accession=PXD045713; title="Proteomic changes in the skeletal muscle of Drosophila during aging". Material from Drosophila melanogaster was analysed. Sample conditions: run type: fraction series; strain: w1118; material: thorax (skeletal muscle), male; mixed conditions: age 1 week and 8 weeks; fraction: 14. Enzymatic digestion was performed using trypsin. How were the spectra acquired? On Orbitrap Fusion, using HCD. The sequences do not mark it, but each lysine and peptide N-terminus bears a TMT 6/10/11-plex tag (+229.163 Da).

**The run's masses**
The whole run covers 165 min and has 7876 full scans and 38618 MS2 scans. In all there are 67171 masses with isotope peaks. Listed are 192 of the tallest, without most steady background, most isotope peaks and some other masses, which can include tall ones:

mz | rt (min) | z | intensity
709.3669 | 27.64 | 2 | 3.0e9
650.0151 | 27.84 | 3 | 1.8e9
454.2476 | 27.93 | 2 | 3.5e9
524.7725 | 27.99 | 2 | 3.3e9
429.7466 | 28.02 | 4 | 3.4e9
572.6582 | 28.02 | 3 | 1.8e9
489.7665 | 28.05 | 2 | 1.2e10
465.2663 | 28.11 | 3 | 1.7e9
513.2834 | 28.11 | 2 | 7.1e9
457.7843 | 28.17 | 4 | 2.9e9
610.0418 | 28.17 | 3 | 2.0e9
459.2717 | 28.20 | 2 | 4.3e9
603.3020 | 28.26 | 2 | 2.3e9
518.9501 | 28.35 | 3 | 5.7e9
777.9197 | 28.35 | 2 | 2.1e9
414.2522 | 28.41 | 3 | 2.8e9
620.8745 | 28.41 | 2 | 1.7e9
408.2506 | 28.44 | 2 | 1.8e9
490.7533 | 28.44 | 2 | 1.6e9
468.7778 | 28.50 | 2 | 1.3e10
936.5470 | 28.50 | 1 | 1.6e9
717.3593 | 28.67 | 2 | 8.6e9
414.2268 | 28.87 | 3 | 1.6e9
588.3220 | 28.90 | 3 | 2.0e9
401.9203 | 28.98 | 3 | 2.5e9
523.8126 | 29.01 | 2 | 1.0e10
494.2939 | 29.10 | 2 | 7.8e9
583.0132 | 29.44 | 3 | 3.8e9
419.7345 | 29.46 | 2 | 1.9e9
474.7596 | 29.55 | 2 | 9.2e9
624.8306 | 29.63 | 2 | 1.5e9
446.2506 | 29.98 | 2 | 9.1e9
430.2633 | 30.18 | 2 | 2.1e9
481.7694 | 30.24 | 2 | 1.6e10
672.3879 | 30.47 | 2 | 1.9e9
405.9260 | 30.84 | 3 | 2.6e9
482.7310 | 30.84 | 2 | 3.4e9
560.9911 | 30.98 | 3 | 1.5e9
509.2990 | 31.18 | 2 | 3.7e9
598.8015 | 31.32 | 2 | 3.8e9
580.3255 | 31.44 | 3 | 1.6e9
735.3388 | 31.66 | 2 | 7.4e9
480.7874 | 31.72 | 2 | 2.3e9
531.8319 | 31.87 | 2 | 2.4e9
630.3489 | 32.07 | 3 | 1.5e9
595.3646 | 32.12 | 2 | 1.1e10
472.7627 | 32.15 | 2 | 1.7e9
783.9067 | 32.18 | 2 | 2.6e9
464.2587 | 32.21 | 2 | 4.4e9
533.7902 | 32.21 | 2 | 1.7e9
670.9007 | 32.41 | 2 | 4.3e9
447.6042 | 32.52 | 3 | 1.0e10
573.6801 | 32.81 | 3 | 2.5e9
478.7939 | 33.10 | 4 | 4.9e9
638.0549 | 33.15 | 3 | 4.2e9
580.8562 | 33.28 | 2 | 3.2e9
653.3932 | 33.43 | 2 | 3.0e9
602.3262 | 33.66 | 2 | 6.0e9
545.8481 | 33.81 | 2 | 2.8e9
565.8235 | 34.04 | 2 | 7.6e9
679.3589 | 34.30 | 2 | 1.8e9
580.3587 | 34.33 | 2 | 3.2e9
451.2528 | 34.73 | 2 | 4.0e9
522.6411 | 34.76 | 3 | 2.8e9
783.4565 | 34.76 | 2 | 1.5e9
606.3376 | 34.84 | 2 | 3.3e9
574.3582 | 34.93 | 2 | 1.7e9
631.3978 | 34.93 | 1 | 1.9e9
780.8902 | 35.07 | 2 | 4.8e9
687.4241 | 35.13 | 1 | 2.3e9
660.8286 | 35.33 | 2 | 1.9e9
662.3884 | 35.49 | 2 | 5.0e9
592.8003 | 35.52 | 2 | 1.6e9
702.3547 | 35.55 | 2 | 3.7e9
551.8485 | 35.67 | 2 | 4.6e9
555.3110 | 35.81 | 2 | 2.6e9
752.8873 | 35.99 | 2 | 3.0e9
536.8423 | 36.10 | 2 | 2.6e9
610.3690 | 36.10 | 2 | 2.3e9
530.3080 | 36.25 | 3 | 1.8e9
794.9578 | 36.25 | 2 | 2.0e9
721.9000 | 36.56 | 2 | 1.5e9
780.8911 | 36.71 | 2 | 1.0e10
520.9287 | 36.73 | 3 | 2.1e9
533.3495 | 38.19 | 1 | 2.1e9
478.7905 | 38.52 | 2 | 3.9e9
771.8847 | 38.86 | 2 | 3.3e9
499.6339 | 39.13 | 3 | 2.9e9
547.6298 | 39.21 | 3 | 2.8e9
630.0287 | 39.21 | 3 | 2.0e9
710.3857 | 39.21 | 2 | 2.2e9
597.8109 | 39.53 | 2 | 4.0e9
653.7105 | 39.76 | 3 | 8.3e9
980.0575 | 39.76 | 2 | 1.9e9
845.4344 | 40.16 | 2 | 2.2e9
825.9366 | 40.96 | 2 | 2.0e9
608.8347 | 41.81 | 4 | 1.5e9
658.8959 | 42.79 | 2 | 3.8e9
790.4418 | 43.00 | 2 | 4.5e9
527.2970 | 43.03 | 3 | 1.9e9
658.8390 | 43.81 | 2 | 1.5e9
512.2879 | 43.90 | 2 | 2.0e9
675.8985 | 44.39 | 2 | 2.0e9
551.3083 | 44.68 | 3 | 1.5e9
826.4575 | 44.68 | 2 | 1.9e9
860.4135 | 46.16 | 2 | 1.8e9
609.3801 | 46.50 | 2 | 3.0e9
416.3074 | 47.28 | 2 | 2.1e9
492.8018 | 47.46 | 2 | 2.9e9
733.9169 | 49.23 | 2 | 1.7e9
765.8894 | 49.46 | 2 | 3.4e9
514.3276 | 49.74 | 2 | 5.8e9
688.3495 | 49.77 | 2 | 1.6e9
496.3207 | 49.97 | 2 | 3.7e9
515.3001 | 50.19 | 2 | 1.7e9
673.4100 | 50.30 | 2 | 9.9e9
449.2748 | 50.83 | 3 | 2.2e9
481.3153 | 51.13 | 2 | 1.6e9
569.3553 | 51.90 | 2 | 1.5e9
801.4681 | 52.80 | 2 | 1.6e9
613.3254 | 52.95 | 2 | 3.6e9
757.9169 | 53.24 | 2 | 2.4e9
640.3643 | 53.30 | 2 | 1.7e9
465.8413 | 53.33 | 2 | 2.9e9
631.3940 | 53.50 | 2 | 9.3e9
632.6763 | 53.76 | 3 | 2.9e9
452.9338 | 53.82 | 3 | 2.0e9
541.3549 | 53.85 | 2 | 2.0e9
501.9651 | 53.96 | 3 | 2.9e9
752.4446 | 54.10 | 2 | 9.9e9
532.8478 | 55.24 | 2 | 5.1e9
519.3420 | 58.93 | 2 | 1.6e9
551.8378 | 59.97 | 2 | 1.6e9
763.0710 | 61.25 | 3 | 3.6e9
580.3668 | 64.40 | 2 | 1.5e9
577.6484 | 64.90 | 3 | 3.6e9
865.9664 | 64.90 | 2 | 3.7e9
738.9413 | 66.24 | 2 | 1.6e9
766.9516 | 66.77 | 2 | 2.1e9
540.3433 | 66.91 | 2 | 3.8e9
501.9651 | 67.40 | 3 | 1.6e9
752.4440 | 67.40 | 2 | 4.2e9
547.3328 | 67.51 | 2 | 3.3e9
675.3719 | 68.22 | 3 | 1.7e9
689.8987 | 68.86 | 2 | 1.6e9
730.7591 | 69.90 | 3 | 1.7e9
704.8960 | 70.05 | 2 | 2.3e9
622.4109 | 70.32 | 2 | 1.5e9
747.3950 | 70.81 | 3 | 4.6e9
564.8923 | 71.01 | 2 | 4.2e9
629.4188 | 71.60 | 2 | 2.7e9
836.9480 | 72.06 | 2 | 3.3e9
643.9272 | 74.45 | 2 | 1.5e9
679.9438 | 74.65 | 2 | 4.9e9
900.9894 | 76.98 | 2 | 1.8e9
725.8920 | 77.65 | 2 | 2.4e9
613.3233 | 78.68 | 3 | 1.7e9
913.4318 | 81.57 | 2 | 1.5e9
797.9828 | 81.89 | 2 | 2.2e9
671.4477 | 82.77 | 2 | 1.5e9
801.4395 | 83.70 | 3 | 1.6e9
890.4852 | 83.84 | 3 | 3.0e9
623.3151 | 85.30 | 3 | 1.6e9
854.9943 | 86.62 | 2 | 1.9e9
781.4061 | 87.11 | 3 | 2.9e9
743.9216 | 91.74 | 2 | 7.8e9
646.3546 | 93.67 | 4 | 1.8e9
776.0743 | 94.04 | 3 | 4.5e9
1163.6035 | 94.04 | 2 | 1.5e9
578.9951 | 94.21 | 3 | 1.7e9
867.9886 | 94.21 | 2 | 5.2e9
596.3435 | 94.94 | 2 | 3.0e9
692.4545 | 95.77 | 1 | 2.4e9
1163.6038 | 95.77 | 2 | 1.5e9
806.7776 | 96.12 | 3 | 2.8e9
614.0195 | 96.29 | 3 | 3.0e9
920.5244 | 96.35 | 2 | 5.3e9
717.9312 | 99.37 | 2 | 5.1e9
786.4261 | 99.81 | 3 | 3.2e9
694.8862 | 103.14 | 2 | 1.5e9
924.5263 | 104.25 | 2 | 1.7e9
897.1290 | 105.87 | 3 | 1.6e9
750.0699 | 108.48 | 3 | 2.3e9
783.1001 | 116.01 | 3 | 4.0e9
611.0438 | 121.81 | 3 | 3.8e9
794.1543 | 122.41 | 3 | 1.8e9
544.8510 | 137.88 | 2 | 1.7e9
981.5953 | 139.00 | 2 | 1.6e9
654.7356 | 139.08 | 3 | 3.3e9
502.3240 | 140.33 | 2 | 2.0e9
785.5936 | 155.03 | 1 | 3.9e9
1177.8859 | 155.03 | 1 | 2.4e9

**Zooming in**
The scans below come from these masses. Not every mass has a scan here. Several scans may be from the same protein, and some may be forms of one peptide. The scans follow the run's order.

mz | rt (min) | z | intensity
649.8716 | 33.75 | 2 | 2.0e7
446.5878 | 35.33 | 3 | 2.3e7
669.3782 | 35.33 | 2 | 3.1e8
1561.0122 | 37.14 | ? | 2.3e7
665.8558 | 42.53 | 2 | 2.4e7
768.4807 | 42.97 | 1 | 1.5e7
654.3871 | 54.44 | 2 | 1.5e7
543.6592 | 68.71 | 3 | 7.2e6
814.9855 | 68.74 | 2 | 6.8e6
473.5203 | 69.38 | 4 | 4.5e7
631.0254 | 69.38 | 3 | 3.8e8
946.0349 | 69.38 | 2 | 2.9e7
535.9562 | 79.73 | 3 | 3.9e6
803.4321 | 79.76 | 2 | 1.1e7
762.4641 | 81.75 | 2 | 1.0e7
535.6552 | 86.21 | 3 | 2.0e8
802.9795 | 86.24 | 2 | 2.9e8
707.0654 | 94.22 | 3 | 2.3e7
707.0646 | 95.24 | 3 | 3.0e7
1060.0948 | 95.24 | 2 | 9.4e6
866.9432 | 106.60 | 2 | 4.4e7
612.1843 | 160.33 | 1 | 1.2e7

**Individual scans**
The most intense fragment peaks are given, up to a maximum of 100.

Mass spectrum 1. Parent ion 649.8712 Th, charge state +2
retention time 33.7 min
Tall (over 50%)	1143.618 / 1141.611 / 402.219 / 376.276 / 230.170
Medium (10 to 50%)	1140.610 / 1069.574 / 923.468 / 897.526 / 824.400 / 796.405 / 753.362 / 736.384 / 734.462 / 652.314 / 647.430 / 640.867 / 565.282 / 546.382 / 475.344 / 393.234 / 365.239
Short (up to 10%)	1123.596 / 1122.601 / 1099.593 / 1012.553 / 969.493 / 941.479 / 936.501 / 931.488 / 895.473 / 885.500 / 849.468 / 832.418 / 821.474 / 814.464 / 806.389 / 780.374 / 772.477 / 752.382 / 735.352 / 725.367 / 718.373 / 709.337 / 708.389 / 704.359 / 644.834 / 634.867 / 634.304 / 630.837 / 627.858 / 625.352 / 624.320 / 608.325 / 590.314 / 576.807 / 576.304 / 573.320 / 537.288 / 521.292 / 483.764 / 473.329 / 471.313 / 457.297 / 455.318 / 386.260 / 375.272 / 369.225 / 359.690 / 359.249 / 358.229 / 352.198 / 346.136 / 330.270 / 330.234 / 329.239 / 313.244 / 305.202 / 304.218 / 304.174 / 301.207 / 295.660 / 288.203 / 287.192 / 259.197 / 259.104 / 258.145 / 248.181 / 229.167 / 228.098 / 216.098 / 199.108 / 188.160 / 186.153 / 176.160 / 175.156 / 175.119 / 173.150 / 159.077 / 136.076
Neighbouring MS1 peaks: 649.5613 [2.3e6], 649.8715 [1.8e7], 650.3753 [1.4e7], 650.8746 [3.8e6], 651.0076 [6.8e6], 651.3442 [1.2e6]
Sequence: GDYSTAVK
Est. probability: 0.99
Fragment annotation:
- 136.08: imm Y
- 230.17: intact tag
- 259.20: a1
- 287.19: b1
- 359.25: y1-NH3
- 376.28: y1
- 402.22: b2
- 475.34: y2
- 537.29: a3
- 546.38: y3
- 565.28: b3
- 624.32: a4
- 634.30: b4-H2O
- 640.87: parent-H2O++
- 647.43: y4
- 652.31: b4
- 725.37: a5
- 734.46: y5
- 735.35: b5-H2O
- 753.36: b5
- 796.41: a6
- 806.39: b6-H2O
- 824.40: b6
- 895.47: a7
- 897.53: y6
- 923.47: b7
- 1012.55: y7

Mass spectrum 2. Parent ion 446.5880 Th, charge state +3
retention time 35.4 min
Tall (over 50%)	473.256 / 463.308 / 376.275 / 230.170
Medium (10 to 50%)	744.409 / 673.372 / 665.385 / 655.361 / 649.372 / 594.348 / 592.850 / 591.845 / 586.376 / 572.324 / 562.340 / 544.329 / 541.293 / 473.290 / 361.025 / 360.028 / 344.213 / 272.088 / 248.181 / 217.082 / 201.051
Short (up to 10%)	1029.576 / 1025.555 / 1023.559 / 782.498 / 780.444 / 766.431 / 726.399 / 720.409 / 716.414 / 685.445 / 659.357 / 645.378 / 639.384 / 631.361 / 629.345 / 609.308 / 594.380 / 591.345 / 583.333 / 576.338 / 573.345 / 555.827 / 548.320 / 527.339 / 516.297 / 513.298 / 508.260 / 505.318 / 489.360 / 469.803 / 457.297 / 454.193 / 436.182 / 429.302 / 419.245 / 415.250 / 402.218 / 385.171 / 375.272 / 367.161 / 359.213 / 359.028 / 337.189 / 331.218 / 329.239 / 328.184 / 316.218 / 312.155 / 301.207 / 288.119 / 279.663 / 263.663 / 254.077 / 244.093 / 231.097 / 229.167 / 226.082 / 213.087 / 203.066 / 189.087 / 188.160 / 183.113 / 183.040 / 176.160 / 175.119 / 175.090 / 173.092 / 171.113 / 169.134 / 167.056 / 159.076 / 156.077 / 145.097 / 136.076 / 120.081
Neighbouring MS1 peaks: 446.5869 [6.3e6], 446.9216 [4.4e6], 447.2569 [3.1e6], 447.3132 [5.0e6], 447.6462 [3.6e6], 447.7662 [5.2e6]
Sequence: NEVTAMSK
Est. probability: 0.99
Fragment annotation:
- 145.10: internal-TA-CO
- 173.09: internal-TA
- 230.17: intact tag
- 316.22: a1
- 344.21: b1
- 376.28: y1
- 463.31: y2
- 473.26: b2
- 544.33: a3
- 572.32: b3
- 576.34: y3-H2O
- 594.35: y3
- 645.38: a4
- 655.36: b4-H2O
- 665.39: y4
- 673.37: b4
- 716.41: a5
- 726.40: b5-H2O
- 744.41: b5
- 766.43: y5

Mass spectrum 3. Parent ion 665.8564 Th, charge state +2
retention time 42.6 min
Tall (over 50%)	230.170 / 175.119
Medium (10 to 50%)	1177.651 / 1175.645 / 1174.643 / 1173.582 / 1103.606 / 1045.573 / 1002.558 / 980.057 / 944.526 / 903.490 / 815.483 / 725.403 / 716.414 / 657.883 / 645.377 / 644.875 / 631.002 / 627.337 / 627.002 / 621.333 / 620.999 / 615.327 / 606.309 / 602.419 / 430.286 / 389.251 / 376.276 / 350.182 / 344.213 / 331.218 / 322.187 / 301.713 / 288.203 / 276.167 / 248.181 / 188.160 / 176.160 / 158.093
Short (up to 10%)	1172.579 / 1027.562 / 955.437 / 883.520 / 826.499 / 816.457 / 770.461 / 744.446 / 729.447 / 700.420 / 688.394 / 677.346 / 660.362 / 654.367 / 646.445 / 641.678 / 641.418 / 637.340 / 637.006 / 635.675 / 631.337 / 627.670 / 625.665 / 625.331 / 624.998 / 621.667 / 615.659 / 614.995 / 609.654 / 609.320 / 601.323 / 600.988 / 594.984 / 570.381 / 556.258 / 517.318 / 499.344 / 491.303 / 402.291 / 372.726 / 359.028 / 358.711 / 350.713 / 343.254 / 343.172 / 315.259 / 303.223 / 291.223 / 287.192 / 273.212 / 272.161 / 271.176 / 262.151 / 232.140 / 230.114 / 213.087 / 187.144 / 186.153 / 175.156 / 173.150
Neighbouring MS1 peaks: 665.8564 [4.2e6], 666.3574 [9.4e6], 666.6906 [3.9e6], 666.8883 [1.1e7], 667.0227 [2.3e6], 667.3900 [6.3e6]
Sequence: NFDAYDK
Est. probability: 0.90
Fragment annotation:
- 230.17: intact tag
- 344.21: b1
- 376.28: y1
- 491.30: y2
- 606.31: b3
- 637.34: y3-NH3
- 654.37: y3
- 677.35: b4
- 725.40: y4
- 955.44: b6

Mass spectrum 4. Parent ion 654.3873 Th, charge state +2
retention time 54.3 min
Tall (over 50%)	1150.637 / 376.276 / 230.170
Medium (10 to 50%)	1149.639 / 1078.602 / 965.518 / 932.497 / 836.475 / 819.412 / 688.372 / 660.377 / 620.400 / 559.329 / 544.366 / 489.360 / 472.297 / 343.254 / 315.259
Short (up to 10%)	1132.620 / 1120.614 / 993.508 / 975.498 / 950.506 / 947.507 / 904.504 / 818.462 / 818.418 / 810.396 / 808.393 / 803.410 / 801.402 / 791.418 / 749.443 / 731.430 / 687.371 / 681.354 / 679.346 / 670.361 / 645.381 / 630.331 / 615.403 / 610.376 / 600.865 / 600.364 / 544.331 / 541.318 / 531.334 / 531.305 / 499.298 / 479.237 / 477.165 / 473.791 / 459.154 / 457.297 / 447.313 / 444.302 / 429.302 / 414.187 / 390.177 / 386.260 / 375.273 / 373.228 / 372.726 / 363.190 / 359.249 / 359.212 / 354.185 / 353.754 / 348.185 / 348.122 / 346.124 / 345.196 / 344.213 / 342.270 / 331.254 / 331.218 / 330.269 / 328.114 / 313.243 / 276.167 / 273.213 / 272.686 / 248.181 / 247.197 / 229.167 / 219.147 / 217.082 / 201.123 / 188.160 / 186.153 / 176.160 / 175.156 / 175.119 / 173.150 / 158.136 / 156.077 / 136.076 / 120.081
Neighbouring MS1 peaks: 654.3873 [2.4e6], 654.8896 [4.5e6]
Sequence: IESEMIK
Est. probability: 0.99
Fragment annotation:
- 217.08: internal-ES
- 230.17: intact tag
- 315.26: a1
- 328.11: internal-ESE-H2O
- 343.25: b1
- 346.12: internal-ESE
- 348.12: internal-SEM
- 359.25: y1-NH3
- 376.28: y1
- 444.30: a2
- 472.30: b2
- 477.17: internal-ESEM
- 489.36: y2
- 531.33: a3
- 541.32: b3-H2O
- 559.33: b3
- 620.40: y3
- 645.38: parent-H2O++
- 660.38: a4
- 670.36: b4-H2O
- 688.37: b4
- 731.43: y4-H2O
- 749.44: y4
- 791.42: a5
- 801.40: b5-H2O
- 818.46: y5-H2O
- 819.41: b5
- 836.48: y5
- 904.50: a6
- 932.50: b6
- 947.51: y6-H2O
- 965.52: y6

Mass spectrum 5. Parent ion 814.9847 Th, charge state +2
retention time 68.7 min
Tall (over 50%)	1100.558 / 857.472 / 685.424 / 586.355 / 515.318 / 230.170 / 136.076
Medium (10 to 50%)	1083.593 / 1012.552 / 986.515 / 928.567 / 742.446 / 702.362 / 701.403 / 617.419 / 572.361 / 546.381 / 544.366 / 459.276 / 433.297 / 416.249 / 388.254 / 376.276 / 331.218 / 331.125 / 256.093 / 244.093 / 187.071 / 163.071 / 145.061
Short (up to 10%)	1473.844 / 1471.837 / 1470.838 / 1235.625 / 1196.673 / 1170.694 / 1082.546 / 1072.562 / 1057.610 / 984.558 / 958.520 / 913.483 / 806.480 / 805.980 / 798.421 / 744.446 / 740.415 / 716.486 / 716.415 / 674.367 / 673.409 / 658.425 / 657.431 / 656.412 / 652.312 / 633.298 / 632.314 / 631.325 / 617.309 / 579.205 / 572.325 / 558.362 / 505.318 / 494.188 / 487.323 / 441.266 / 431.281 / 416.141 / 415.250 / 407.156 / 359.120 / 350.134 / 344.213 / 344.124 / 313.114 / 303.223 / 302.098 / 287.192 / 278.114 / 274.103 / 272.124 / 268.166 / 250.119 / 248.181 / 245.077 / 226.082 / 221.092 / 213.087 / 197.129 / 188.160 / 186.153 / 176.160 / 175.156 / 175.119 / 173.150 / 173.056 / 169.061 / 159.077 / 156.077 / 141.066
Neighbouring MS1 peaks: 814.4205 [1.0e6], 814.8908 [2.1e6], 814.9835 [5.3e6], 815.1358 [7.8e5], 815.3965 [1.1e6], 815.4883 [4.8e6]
Sequence: TQLEDPVALGK
Est. probability: 0.99
Fragment annotation:
- 230.17: intact tag
- 268.17: internal-PVA
- 303.22: a1
- 331.22: b1
- 376.28: y1
- 431.28: a2
- 433.30: y2
- 441.27: b2-H2O
- 459.28: b2
- 544.37: a3
- 546.38: y3
- 572.36: b3
- 617.42: y4
- 673.41: a4
- 701.40: b4
- 716.49: y5
- 798.42: b5-H2O
- 805.98: parent-H2O++
- 806.48: parent-H2O++ isotope
- 913.48: b6
- 928.57: y7
- 984.56: a7
- 1012.55: b7
- 1057.61: y8
- 1083.59: b8
- 1170.69: y9
- 1196.67: b9

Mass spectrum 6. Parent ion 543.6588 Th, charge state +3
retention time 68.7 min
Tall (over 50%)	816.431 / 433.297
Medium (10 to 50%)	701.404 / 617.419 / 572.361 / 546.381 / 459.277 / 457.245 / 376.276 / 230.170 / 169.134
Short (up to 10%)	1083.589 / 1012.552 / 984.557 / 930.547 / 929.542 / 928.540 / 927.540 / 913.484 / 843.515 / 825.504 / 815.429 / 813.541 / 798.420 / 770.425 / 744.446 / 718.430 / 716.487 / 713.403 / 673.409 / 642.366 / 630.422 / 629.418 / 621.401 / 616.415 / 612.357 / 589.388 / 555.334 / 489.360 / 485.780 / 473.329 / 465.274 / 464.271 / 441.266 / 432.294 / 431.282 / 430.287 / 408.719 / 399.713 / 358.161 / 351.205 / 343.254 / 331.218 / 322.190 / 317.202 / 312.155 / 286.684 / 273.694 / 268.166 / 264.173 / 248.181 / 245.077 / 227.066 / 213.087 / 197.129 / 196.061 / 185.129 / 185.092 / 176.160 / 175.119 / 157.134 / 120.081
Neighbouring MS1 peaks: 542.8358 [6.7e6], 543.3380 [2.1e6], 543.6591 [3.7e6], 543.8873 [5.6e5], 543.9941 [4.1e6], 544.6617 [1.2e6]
The same neutral mass as scan 5, at another charge and at about the same time. Recurring here: that scan's b6, b7, b8, y1, y2, y3, y4 and y5.
Sequence: TQLEDPVALGK
Est. probability: 0.99
Fragment annotation:
- 157.13: internal-AL-CO
- 169.13: internal-PV-CO
- 185.09: internal-DP-CO
- 185.13: internal-AL
- 197.13: internal-PV
- 213.09: internal-DP
- 227.07: internal-ED-H2O
- 230.17: intact tag
- 245.08: internal-ED
- 268.17: internal-PVA
- 273.69: y3++
- 312.16: internal-DPV
- 331.22: b1
- 358.16: internal-LED
- 376.28: y1
- 431.28: a2
- 433.30: y2
- 441.27: b2-H2O
- 459.28: b2
- 546.38: y3
- 555.33: b3-NH3
- 572.36: b3
- 617.42: y4
- 673.41: a4
- 701.40: b4
- 716.49: y5
- 798.42: b5-H2O
- 813.54: y6
- 816.43: b5
- 913.48: b6
- 984.56: a7
- 1012.55: b7
- 1083.59: b8

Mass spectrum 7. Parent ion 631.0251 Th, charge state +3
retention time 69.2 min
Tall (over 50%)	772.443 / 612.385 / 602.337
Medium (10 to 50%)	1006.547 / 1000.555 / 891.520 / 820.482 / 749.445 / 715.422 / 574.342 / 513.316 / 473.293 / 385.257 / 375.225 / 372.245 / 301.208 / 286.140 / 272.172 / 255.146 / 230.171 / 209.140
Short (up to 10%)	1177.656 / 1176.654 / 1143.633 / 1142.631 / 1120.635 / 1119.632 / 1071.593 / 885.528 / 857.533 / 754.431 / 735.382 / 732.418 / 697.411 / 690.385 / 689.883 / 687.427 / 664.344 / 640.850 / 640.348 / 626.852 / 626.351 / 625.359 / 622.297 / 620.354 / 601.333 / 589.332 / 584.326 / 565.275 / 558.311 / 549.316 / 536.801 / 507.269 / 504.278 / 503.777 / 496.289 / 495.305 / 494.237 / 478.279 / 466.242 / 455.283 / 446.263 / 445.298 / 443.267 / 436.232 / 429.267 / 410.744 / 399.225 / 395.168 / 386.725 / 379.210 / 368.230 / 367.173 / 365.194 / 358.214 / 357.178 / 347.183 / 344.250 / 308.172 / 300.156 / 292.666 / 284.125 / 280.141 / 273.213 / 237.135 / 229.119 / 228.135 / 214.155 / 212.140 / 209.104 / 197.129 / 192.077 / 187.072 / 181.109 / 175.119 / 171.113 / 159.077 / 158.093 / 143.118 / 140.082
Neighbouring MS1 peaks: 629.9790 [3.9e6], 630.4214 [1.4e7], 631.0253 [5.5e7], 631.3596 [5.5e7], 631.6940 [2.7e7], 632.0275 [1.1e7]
Sequence: AATEIGIDAAHVQLPR
Est. probability: 0.99
Fragment annotation:
- 143.12: internal-IG-CO
- 158.09: y1-NH3
- 159.08: internal-DA-CO
- 171.11: internal-IG
- 175.12: y1
- 181.11: internal-AH-CO
- 187.07: internal-DA
- 209.10: internal-AH
- 209.14: internal-HV-CO
- 228.14: internal-VQ
- 229.12: internal-ID
- 230.17: intact tag
- 237.14: internal-HV
- 255.15: y2-NH3
- 272.17: y2
- 273.21: a1
- 280.14: internal-AAH
- 286.14: internal-GID
- 300.16: internal-EIG
- 301.21: b1
- 308.17: internal-AHV
- 344.25: a2
- 357.18: internal-GIDA
- 365.19: internal-HVQ
- 368.23: y3-NH3
- 372.25: b2
- 375.23: y6++
- 379.21: internal-AAHV
- 385.26: y3
- 395.17: internal-DAAH
- 399.23: internal-IGID
- 410.74: y7++
- 436.23: internal-AHVQ
- 445.30: a3
- 446.26: y8++
- 455.28: b3-H2O
- 473.29: b3
- 478.28: internal-HVQL
- 495.31: y4-H2O
- 496.29: y4-NH3
- 503.78: y9++
- 504.28: y9++ isotope
- 513.32: y4
- 574.34: a4
- 584.33: b4-H2O
- 602.34: b4
- 612.39: y5
- 640.35: b11++
- 640.85: b11++ isotope
- 687.43: a5
- 689.88: b12++
- 697.41: b5-H2O
- 715.42: b5
- 732.42: y6-NH3
- 749.45: y6
- 754.43: b6-H2O
- 772.44: b6
- 820.48: y7
- 857.53: a7
- 885.53: b7
- 891.52: y8
- 1000.56: b8
- 1006.55: y9
- 1071.59: b9
- 1119.63: y10
- 1120.64: y10 isotope
- 1142.63: b10
- 1143.63: b10 isotope
- 1176.65: y11
- 1177.66: y11 isotope

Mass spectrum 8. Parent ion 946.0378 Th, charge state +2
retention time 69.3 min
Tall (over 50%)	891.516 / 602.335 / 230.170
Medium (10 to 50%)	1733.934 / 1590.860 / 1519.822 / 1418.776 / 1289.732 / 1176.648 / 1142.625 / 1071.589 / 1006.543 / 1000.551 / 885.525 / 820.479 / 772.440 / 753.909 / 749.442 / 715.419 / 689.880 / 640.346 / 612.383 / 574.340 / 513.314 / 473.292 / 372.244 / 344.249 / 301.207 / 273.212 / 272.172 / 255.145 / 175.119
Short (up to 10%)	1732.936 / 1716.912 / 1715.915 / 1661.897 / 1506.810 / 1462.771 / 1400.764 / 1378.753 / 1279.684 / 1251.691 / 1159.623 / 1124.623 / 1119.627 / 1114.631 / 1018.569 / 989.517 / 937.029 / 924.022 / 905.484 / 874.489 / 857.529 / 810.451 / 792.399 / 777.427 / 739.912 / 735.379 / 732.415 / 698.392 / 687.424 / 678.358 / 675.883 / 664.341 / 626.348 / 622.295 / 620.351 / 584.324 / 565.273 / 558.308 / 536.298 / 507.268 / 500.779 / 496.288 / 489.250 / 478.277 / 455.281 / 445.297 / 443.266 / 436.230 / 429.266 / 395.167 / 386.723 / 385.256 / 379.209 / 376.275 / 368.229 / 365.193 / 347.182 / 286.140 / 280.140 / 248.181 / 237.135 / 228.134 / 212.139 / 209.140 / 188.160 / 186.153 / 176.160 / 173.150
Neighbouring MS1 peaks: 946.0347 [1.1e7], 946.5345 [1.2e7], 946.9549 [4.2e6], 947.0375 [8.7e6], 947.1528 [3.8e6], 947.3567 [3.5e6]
Same neutral mass as scan 7, at another charge and at about the same time. Recurring here: scan 7's y4, y5, y6, y7, y8, y9, y10 and y11.
Sequence: AATEIGIDAAHVQLPR
Est. probability: 0.99
Fragment annotation:
- 175.12: y1
- 209.14: internal-HV-CO
- 228.13: internal-VQ
- 230.17: intact tag
- 237.14: internal-HV
- 255.15: y2-NH3
- 272.17: y2
- 273.21: a1
- 280.14: internal-AAH
- 286.14: internal-GID
- 301.21: b1
- 344.25: a2
- 365.19: internal-HVQ
- 368.23: y3-NH3
- 372.24: b2
- 379.21: internal-AAHV
- 385.26: y3
- 395.17: internal-DAAH
- 436.23: internal-AHVQ
- 445.30: a3
- 455.28: b3-H2O
- 473.29: b3
- 478.28: internal-HVQL
- 496.29: y4-NH3
- 513.31: y4
- 574.34: a4
- 584.32: b4-H2O
- 602.34: b4
- 612.38: y5
- 640.35: b11++
- 687.42: a5
- 689.88: b12++
- 715.42: b5
- 732.42: y6-NH3
- 749.44: y6
- 753.91: b13++
- 772.44: b6
- 810.45: b14++
- 820.48: y7
- 857.53: a7
- 874.49: y8-NH3
- 885.53: b7
- 891.52: y8
- 937.03: parent-H2O++
- 989.52: y9-NH3
- 1000.55: b8
- 1006.54: y9
- 1071.59: b9
- 1114.63: a10
- 1119.63: y10
- 1124.62: b10-H2O
- 1142.63: b10
- 1159.62: y11-NH3
- 1176.65: y11
- 1251.69: a11
- 1279.68: b11
- 1289.73: y12
- 1378.75: b12
- 1400.76: y13-H2O
- 1418.78: y13
- 1506.81: b13
- 1519.82: y14
- 1590.86: y15

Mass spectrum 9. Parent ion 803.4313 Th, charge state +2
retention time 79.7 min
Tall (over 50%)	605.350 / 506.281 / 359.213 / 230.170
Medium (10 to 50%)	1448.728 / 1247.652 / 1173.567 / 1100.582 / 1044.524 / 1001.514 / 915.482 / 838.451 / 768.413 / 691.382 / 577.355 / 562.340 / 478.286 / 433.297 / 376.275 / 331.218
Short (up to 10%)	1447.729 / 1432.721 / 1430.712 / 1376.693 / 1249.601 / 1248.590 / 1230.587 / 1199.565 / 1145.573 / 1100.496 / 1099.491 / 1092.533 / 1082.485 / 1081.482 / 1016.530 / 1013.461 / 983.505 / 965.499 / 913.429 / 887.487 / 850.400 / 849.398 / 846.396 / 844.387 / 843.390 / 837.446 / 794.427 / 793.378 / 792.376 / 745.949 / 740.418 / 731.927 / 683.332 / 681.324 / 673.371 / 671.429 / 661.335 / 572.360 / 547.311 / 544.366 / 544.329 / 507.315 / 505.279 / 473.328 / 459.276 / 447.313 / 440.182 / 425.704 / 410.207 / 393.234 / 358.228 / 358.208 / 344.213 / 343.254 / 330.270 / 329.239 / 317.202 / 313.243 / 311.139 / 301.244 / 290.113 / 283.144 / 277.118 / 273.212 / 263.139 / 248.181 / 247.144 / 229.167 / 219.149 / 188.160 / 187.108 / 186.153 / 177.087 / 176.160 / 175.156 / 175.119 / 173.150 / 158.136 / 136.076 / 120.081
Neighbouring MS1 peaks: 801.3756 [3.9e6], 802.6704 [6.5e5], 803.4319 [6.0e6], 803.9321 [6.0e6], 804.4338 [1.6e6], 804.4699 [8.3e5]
Sequence: EFVYFEEGK
Est. probability: 0.99
Fragment annotation:
- 120.08: imm F
- 136.08: imm Y
- 219.15: internal-FV-CO
- 230.17: intact tag
- 247.14: internal-FV
- 263.14: internal-VY
- 277.12: internal-FE
- 283.14: internal-YF-CO
- 311.14: internal-YF
- 331.22: a1
- 359.21: b1
- 376.28: y1
- 410.21: internal-FVY
- 433.30: y2
- 440.18: internal-YFE
- 478.29: a2
- 506.28: b2
- 544.33: y3-H2O
- 562.34: y3
- 577.36: a3
- 605.35: b3
- 673.37: y4-H2O
- 691.38: y4
- 740.42: a4
- 768.41: b4
- 794.43: parent-H2O++
- 838.45: y5
- 887.49: a5
- 915.48: b5
- 983.51: y6-H2O
- 1001.51: y6
- 1016.53: a6
- 1044.52: b6
- 1100.58: y7
- 1145.57: a7
- 1173.57: b7
- 1230.59: b8
- 1247.65: y8

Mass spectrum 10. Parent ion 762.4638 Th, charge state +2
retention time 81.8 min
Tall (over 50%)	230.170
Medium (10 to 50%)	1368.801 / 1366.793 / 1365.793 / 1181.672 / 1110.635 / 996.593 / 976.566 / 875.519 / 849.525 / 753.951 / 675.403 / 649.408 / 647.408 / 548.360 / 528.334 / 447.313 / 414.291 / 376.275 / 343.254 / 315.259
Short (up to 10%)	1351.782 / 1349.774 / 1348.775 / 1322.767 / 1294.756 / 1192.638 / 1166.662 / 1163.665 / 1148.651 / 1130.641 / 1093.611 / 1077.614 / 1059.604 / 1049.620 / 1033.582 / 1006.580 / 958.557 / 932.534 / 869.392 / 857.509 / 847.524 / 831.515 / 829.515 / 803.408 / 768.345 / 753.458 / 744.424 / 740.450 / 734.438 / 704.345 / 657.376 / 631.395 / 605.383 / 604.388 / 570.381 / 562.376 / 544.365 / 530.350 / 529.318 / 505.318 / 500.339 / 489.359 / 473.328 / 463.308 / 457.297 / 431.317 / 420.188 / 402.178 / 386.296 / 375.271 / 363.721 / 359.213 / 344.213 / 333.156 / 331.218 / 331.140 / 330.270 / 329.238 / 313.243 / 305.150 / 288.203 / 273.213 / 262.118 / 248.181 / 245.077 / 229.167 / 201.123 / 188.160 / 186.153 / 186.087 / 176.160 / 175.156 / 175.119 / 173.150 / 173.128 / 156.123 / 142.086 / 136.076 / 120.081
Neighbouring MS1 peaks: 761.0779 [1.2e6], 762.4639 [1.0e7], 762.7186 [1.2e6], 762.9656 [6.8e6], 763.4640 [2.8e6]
Sequence: LANFSITTAK
Est. probability: 0.99
Fragment annotation:
- 120.08: imm F
- 173.13: internal-SI-CO
- 186.09: internal-AN
- 201.12: internal-SI
- 230.17: intact tag
- 262.12: internal-NF
- 315.26: a1
- 333.16: internal-ANF
- 343.25: b1
- 376.28: y1
- 386.30: a2
- 414.29: b2
- 420.19: internal-ANFS
- 447.31: y2
- 500.34: a3
- 528.33: b3
- 530.35: y3-H2O
- 548.36: y3
- 631.40: y4-H2O
- 647.41: a4
- 649.41: y4
- 675.40: b4
- 744.42: b5-H2O
- 753.46: parent-H2O++
- 753.95: parent-NH3++
- 831.52: y6-H2O
- 847.52: a6
- 849.53: y6
- 857.51: b6-H2O
- 875.52: b6
- 958.56: b7-H2O
- 976.57: b7
- 996.59: y7
- 1049.62: a8
- 1059.60: b8-H2O
- 1077.61: b8
- 1093.61: y8-NH3
- 1110.64: y8
- 1130.64: b9-H2O
- 1148.65: b9
- 1163.67: y9-H2O
- 1181.67: y9

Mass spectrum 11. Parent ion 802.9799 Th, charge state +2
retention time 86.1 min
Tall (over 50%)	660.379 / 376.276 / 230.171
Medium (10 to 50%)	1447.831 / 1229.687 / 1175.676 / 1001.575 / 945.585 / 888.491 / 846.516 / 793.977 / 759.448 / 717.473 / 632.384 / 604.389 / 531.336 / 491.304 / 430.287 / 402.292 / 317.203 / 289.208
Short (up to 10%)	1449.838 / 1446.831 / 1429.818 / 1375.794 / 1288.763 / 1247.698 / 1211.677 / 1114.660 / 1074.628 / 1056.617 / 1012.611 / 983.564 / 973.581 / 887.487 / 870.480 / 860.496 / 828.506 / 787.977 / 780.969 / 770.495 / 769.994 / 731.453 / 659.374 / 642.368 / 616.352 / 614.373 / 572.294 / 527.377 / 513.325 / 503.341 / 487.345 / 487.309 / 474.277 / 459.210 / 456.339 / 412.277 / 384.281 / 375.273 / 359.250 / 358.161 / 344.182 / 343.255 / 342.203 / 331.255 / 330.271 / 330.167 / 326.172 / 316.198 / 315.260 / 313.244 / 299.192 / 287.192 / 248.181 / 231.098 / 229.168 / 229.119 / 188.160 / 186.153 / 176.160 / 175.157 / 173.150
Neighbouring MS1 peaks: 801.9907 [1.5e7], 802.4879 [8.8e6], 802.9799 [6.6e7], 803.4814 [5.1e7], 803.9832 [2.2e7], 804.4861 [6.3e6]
Sequence: SITEVELLDK
Est. probability: 0.99
Fragment annotation:
- 229.12: internal-EV
- 230.17: intact tag
- 231.10: internal-TE
- 289.21: a1
- 317.20: b1
- 326.17: internal-ITE-H2O
- 330.17: internal-TEV
- 342.20: internal-VEL
- 344.18: internal-ITE
- 358.16: internal-EVE
- 359.25: y1-NH3
- 376.28: y1
- 402.29: a2
- 412.28: b2-H2O
- 430.29: b2
- 459.21: internal-TEVE
- 474.28: y2-NH3
- 491.30: y2
- 503.34: a3
- 513.33: b3-H2O
- 531.34: b3
- 604.39: y3
- 632.38: a4
- 642.37: b4-H2O
- 660.38: b4
- 717.47: y4
- 731.45: a5
- 759.45: b5
- 793.98: parent-H2O++
- 828.51: y5-H2O
- 846.52: y5
- 860.50: a6
- 870.48: b6-H2O
- 888.49: b6
- 945.59: y6
- 973.58: a7
- 983.56: b7-H2O
- 1001.58: b7
- 1056.62: y7-H2O
- 1074.63: y7
- 1114.66: b8
- 1175.68: y8
- 1211.68: b9-H2O
- 1229.69: b9
- 1288.76: y9

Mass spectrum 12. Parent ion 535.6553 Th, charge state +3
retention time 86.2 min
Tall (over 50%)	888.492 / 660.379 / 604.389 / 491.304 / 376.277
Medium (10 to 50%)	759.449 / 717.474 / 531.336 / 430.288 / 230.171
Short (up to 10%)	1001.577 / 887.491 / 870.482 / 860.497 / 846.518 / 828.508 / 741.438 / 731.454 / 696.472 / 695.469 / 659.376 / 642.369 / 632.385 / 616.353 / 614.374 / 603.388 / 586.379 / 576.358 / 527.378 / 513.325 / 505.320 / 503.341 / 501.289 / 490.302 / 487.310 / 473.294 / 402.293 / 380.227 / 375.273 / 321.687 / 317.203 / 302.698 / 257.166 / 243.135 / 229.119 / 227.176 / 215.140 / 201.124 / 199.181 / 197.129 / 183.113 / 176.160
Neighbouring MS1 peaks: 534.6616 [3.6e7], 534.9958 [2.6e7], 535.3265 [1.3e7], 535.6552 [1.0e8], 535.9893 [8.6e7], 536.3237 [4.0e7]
The same neutral mass as scan 11, in a different charge state and at about the same time. Shared peaks include scan 11's b5, b6, b7, y1, y2, y3, y4 and y5.
Sequence: SITEVELLDK
Est. probability: 0.99
Fragment annotation:
- 197.13: internal-IT-H2O
- 199.18: internal-LL-CO
- 201.12: internal-EV-CO
- 215.14: internal-IT
- 227.18: internal-LL
- 229.12: internal-EV
- 230.17: intact tag
- 243.14: internal-EL
- 302.70: y3++
- 317.20: b1
- 376.28: y1
- 402.29: a2
- 430.29: b2
- 473.29: y6++
- 491.30: y2
- 503.34: a3
- 513.33: b3-H2O
- 531.34: b3
- 586.38: y3-H2O
- 604.39: y3
- 632.39: a4
- 642.37: b4-H2O
- 660.38: b4
- 717.47: y4
- 731.45: a5
- 741.44: b5-H2O
- 759.45: b5
- 828.51: y5-H2O
- 846.52: y5
- 860.50: a6
- 870.48: b6-H2O
- 888.49: b6
- 1001.58: b7

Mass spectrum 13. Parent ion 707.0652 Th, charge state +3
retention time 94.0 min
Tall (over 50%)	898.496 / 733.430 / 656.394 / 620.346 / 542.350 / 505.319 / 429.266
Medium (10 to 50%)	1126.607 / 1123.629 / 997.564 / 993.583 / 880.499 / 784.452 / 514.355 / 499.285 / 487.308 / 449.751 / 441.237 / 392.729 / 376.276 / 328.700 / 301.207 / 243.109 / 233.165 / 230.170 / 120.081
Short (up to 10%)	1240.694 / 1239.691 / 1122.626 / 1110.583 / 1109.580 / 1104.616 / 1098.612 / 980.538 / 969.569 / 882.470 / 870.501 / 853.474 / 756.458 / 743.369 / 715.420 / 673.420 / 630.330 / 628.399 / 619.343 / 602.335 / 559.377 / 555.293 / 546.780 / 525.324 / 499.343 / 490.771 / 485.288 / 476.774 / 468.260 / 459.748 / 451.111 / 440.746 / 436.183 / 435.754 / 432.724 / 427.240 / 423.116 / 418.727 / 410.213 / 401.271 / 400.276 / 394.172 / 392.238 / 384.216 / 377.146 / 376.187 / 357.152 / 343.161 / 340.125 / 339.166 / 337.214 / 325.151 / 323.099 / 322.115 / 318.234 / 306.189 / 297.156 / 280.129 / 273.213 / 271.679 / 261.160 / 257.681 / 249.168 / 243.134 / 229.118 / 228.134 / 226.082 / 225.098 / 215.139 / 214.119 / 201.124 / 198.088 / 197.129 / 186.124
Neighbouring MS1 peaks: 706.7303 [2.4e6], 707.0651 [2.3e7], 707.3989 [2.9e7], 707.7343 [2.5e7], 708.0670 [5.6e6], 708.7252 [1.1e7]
Sequence: AQINQNVELFIDEK
Est. probability: 0.99
Fragment annotation:
- 120.08: imm F
- 186.12: internal-NV-CO
- 201.12: internal-VE-CO
- 214.12: internal-NV
- 215.14: internal-EL-CO
- 228.13: internal-IN
- 229.12: internal-VE
- 230.17: intact tag
- 233.17: internal-LF-CO
- 243.11: internal-NQ
- 243.13: internal-EL
- 261.16: internal-LF
- 273.21: a1
- 301.21: b1
- 325.15: internal-NVE-H2O
- 343.16: internal-NVE
- 357.15: internal-NQN
- 376.19: internal-FID
- 376.28: y1
- 401.27: a2
- 429.27: b2
- 487.31: y2-H2O
- 505.32: y2
- 514.36: a3
- 525.32: b3-NH3
- 542.35: b3
- 602.34: y3-H2O
- 620.35: y3
- 628.40: a4
- 656.39: b4
- 715.42: y4-H2O
- 733.43: y4
- 756.46: a5
- 784.45: b5
- 870.50: a6
- 880.50: y5
- 898.50: b6
- 969.57: a7
- 980.54: b7-NH3
- 993.58: y6
- 997.56: b7
- 1098.61: a8
- 1104.62: y7-H2O
- 1109.58: b8-NH3
- 1110.58: b8-NH3 isotope
- 1122.63: y7
- 1123.63: y7 isotope
- 1126.61: b8
- 1239.69: b9
- 1240.69: b9 isotope

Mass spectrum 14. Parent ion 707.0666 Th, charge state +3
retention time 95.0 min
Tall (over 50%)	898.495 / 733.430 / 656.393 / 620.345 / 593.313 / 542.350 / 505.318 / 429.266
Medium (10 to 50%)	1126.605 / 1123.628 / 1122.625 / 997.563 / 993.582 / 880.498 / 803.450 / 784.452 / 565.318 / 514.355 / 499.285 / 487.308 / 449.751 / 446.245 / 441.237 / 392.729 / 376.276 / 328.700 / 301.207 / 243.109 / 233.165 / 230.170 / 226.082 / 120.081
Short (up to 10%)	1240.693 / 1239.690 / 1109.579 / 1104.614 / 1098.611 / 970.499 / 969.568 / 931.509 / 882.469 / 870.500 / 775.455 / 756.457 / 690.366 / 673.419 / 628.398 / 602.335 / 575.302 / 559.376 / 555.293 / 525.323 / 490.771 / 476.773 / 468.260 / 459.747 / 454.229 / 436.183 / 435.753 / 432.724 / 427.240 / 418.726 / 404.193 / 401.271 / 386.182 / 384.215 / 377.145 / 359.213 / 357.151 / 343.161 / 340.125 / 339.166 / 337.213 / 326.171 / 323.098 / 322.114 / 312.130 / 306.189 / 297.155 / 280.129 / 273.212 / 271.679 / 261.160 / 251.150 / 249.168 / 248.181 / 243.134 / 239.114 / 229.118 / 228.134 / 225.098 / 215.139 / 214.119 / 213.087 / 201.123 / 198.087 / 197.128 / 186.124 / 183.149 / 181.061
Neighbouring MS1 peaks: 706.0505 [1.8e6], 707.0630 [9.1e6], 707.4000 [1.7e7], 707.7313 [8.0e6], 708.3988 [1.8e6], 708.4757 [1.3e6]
Same precursor as scan 13. Shared peaks include that scan's b9, y1, y2, y3, y4, y5, y6 and y7.
Sequence: AQINQNVELFIDEK
Est. probability: 0.99
Fragment annotation:
- 120.08: imm F
- 186.12: internal-NV-CO
- 201.12: internal-VE-CO
- 214.12: internal-NV
- 215.14: internal-EL-CO
- 228.13: internal-IN
- 229.12: internal-VE
- 230.17: intact tag
- 233.17: internal-LF-CO
- 243.11: internal-NQ
- 243.13: internal-EL
- 261.16: internal-LF
- 273.21: a1
- 301.21: b1
- 343.16: internal-NVE
- 357.15: internal-NQN
- 376.28: y1
- 401.27: a2
- 429.27: b2
- 487.31: y2-H2O
- 505.32: y2
- 514.36: a3
- 525.32: b3-NH3
- 542.35: b3
- 602.34: y3-H2O
- 620.35: y3
- 628.40: a4
- 656.39: b4
- 733.43: y4
- 756.46: a5
- 784.45: b5
- 870.50: a6
- 880.50: y5
- 898.50: b6
- 969.57: a7
- 993.58: y6
- 997.56: b7
- 1098.61: a8
- 1104.61: y7-H2O
- 1109.58: b8-NH3
- 1122.63: y7
- 1123.63: y7 isotope
- 1126.61: b8
- 1239.69: b9
- 1240.69: b9 isotope

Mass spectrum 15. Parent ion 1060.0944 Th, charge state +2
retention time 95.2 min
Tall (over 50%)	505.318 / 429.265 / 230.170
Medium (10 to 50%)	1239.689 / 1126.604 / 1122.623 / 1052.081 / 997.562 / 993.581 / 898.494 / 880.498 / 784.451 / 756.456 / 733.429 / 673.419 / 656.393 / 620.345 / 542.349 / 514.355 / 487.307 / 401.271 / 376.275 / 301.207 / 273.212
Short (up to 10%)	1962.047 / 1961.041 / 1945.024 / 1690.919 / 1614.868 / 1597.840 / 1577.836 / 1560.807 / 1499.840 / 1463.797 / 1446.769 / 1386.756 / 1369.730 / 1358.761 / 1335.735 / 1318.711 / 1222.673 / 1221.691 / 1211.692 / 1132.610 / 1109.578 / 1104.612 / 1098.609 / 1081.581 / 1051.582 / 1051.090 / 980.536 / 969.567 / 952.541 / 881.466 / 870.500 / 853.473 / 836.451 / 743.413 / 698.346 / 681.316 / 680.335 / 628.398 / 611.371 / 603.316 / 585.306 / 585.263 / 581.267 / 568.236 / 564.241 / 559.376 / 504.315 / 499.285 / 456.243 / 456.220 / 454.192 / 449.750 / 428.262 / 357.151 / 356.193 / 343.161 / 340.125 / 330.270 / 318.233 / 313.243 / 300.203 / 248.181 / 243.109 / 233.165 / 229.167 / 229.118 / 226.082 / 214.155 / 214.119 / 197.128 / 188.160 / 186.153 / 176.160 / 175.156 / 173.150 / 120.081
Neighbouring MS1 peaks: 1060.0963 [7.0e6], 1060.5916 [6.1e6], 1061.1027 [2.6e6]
Same neutral mass as scan 13, at another charge. Recurring here: scan 13's b9, y1, y2, y3, y4, y5, y6 and y7.
Sequence: AQINQNVELFIDEK
Est. probability: 0.99
Fragment annotation:
- 120.08: imm F
- 214.12: internal-NV
- 229.12: internal-VE
- 230.17: intact tag
- 243.11: internal-NQ
- 273.21: a1
- 301.21: b1
- 343.16: internal-NVE
- 356.19: internal-QIN
- 357.15: internal-NQN
- 376.28: y1
- 401.27: a2
- 429.27: b2
- 456.22: internal-NQNV
- 456.24: internal-NVEL
- 487.31: y2-H2O
- 505.32: y2
- 514.36: a3
- 542.35: b3
- 603.32: y3-NH3
- 620.35: y3
- 628.40: a4
- 656.39: b4
- 733.43: y4
- 756.46: a5
- 784.45: b5
- 870.50: a6
- 880.50: y5
- 881.47: b6-NH3
- 898.49: b6
- 969.57: a7
- 980.54: b7-NH3
- 993.58: y6
- 997.56: b7
- 1051.09: parent-H2O++
- 1051.58: parent-NH3++
- 1052.08: parent-NH3++ isotope
- 1098.61: a8
- 1104.61: y7-H2O
- 1109.58: b8-NH3
- 1122.62: y7
- 1126.60: b8
- 1211.69: a9
- 1221.69: y8
- 1222.67: b9-NH3
- 1239.69: b9
- 1318.71: y9-NH3
- 1335.74: y9
- 1358.76: a10
- 1369.73: b10-NH3
- 1386.76: b10
- 1446.77: y10-NH3
- 1463.80: y10
- 1499.84: b11
- 1560.81: y11-NH3
- 1577.84: y11
- 1597.84: b12-NH3
- 1614.87: b12
- 1690.92: y12

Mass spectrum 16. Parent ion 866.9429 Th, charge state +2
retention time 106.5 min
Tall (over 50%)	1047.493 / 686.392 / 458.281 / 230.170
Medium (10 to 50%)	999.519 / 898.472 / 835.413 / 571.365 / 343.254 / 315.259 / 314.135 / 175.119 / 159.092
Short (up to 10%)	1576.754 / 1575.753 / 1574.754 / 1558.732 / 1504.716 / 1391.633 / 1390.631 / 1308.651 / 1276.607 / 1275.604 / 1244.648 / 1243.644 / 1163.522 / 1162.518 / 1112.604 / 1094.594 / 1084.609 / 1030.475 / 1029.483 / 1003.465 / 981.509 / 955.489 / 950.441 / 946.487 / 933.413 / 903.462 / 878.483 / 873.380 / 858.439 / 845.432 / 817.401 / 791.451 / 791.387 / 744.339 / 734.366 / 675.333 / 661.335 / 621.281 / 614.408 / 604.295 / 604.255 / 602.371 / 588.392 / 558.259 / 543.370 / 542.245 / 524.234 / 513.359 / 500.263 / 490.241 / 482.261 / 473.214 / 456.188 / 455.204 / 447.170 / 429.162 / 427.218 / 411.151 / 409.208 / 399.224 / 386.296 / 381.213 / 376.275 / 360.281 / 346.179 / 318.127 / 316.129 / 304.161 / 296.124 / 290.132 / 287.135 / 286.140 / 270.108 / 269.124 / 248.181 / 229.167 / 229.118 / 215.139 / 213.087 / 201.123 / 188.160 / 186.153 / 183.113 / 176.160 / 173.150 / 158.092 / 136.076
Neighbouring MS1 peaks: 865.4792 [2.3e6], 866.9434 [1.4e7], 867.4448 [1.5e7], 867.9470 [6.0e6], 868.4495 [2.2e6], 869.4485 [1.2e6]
Sequence: LDIDPDTIMWER
Est. probability: 0.99
Fragment annotation:
- 158.09: y1-NH3
- 159.09: imm W
- 175.12: y1
- 201.12: internal-DI-CO
- 213.09: internal-DP
- 215.14: internal-TI
- 229.12: internal-DI
- 230.17: intact tag
- 287.14: y2-NH3
- 290.13: internal-MW-CO
- 296.12: internal-PDT-H2O
- 304.16: y2
- 314.14: internal-PDT
- 315.26: a1
- 316.13: internal-WE
- 318.13: internal-MW
- 343.25: b1
- 346.18: internal-TIM
- 409.21: y6-H2O++
- 427.22: internal-PDTI
- 429.16: internal-DPDT
- 447.17: internal-MWE
- 458.28: b2
- 473.21: y3-NH3
- 490.24: y3
- 543.37: a3
- 558.26: internal-PDTIM
- 571.37: b3
- 604.26: y4-NH3
- 621.28: y4
- 686.39: b4
- 734.37: y5
- 744.34: internal-PDTIMW
- 817.40: y6-H2O
- 835.41: y6
- 898.47: b6
- 933.41: y7-NH3
- 950.44: y7
- 981.51: b7-H2O
- 999.52: b7
- 1029.48: y8-H2O
- 1030.48: y8-NH3
- 1047.49: y8
- 1084.61: a8
- 1094.59: b8-H2O
- 1112.60: b8
- 1162.52: y9
- 1163.52: y9 isotope
- 1243.64: b9
- 1244.65: b9 isotope
- 1275.60: y10
- 1276.61: y10 isotope
- 1390.63: y11
- 1391.63: y11 isotope

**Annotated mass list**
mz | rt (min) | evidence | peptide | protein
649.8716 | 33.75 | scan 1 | GDYSTAVK | Stip1
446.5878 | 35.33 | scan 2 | NEVTAMSK | pug
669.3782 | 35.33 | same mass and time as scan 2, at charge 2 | NEVTAMSK | pug
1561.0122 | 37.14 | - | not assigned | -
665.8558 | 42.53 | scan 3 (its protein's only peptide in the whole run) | NFDAYDK | sni (rests on one peptide)
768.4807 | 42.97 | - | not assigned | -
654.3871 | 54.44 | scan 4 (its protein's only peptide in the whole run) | IESEMIK | Cdc37 (rests on one peptide)
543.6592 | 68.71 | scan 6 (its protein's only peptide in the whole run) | TQLEDPVALGK | CG15014 (rests on one peptide)
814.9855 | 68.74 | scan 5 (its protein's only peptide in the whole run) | TQLEDPVALGK | CG15014 (rests on one peptide)
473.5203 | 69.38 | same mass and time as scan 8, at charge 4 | AATEIGIDAAHVQLPR | pug
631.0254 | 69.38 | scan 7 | AATEIGIDAAHVQLPR | pug
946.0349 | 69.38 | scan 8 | AATEIGIDAAHVQLPR | pug
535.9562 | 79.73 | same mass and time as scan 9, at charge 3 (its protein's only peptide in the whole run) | EFVYFEEGK | lqf (rests on one peptide)
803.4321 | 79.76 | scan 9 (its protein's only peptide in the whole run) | EFVYFEEGK | lqf (rests on one peptide)
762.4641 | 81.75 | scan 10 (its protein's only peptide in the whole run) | LANFSITTAK | EG:BACH48C10.5 (rests on one peptide)
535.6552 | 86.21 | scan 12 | SITEVELLDK | pug
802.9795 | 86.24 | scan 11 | SITEVELLDK | pug
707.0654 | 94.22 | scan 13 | AQINQNVELFIDEK | Vha26
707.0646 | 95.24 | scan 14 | AQINQNVELFIDEK | Vha26
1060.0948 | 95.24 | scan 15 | AQINQNVELFIDEK | Vha26
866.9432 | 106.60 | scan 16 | LDIDPDTIMWER | pug
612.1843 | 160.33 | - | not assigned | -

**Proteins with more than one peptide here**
- Scans 2, 7, 8, 11, 12 and 16: 4 peptides of C-1-tetrahydrofolate synthase, cytoplasmic (pug, O96553). These scans cover residues 56-63, 93-118 and 554-565 of its 968 residues.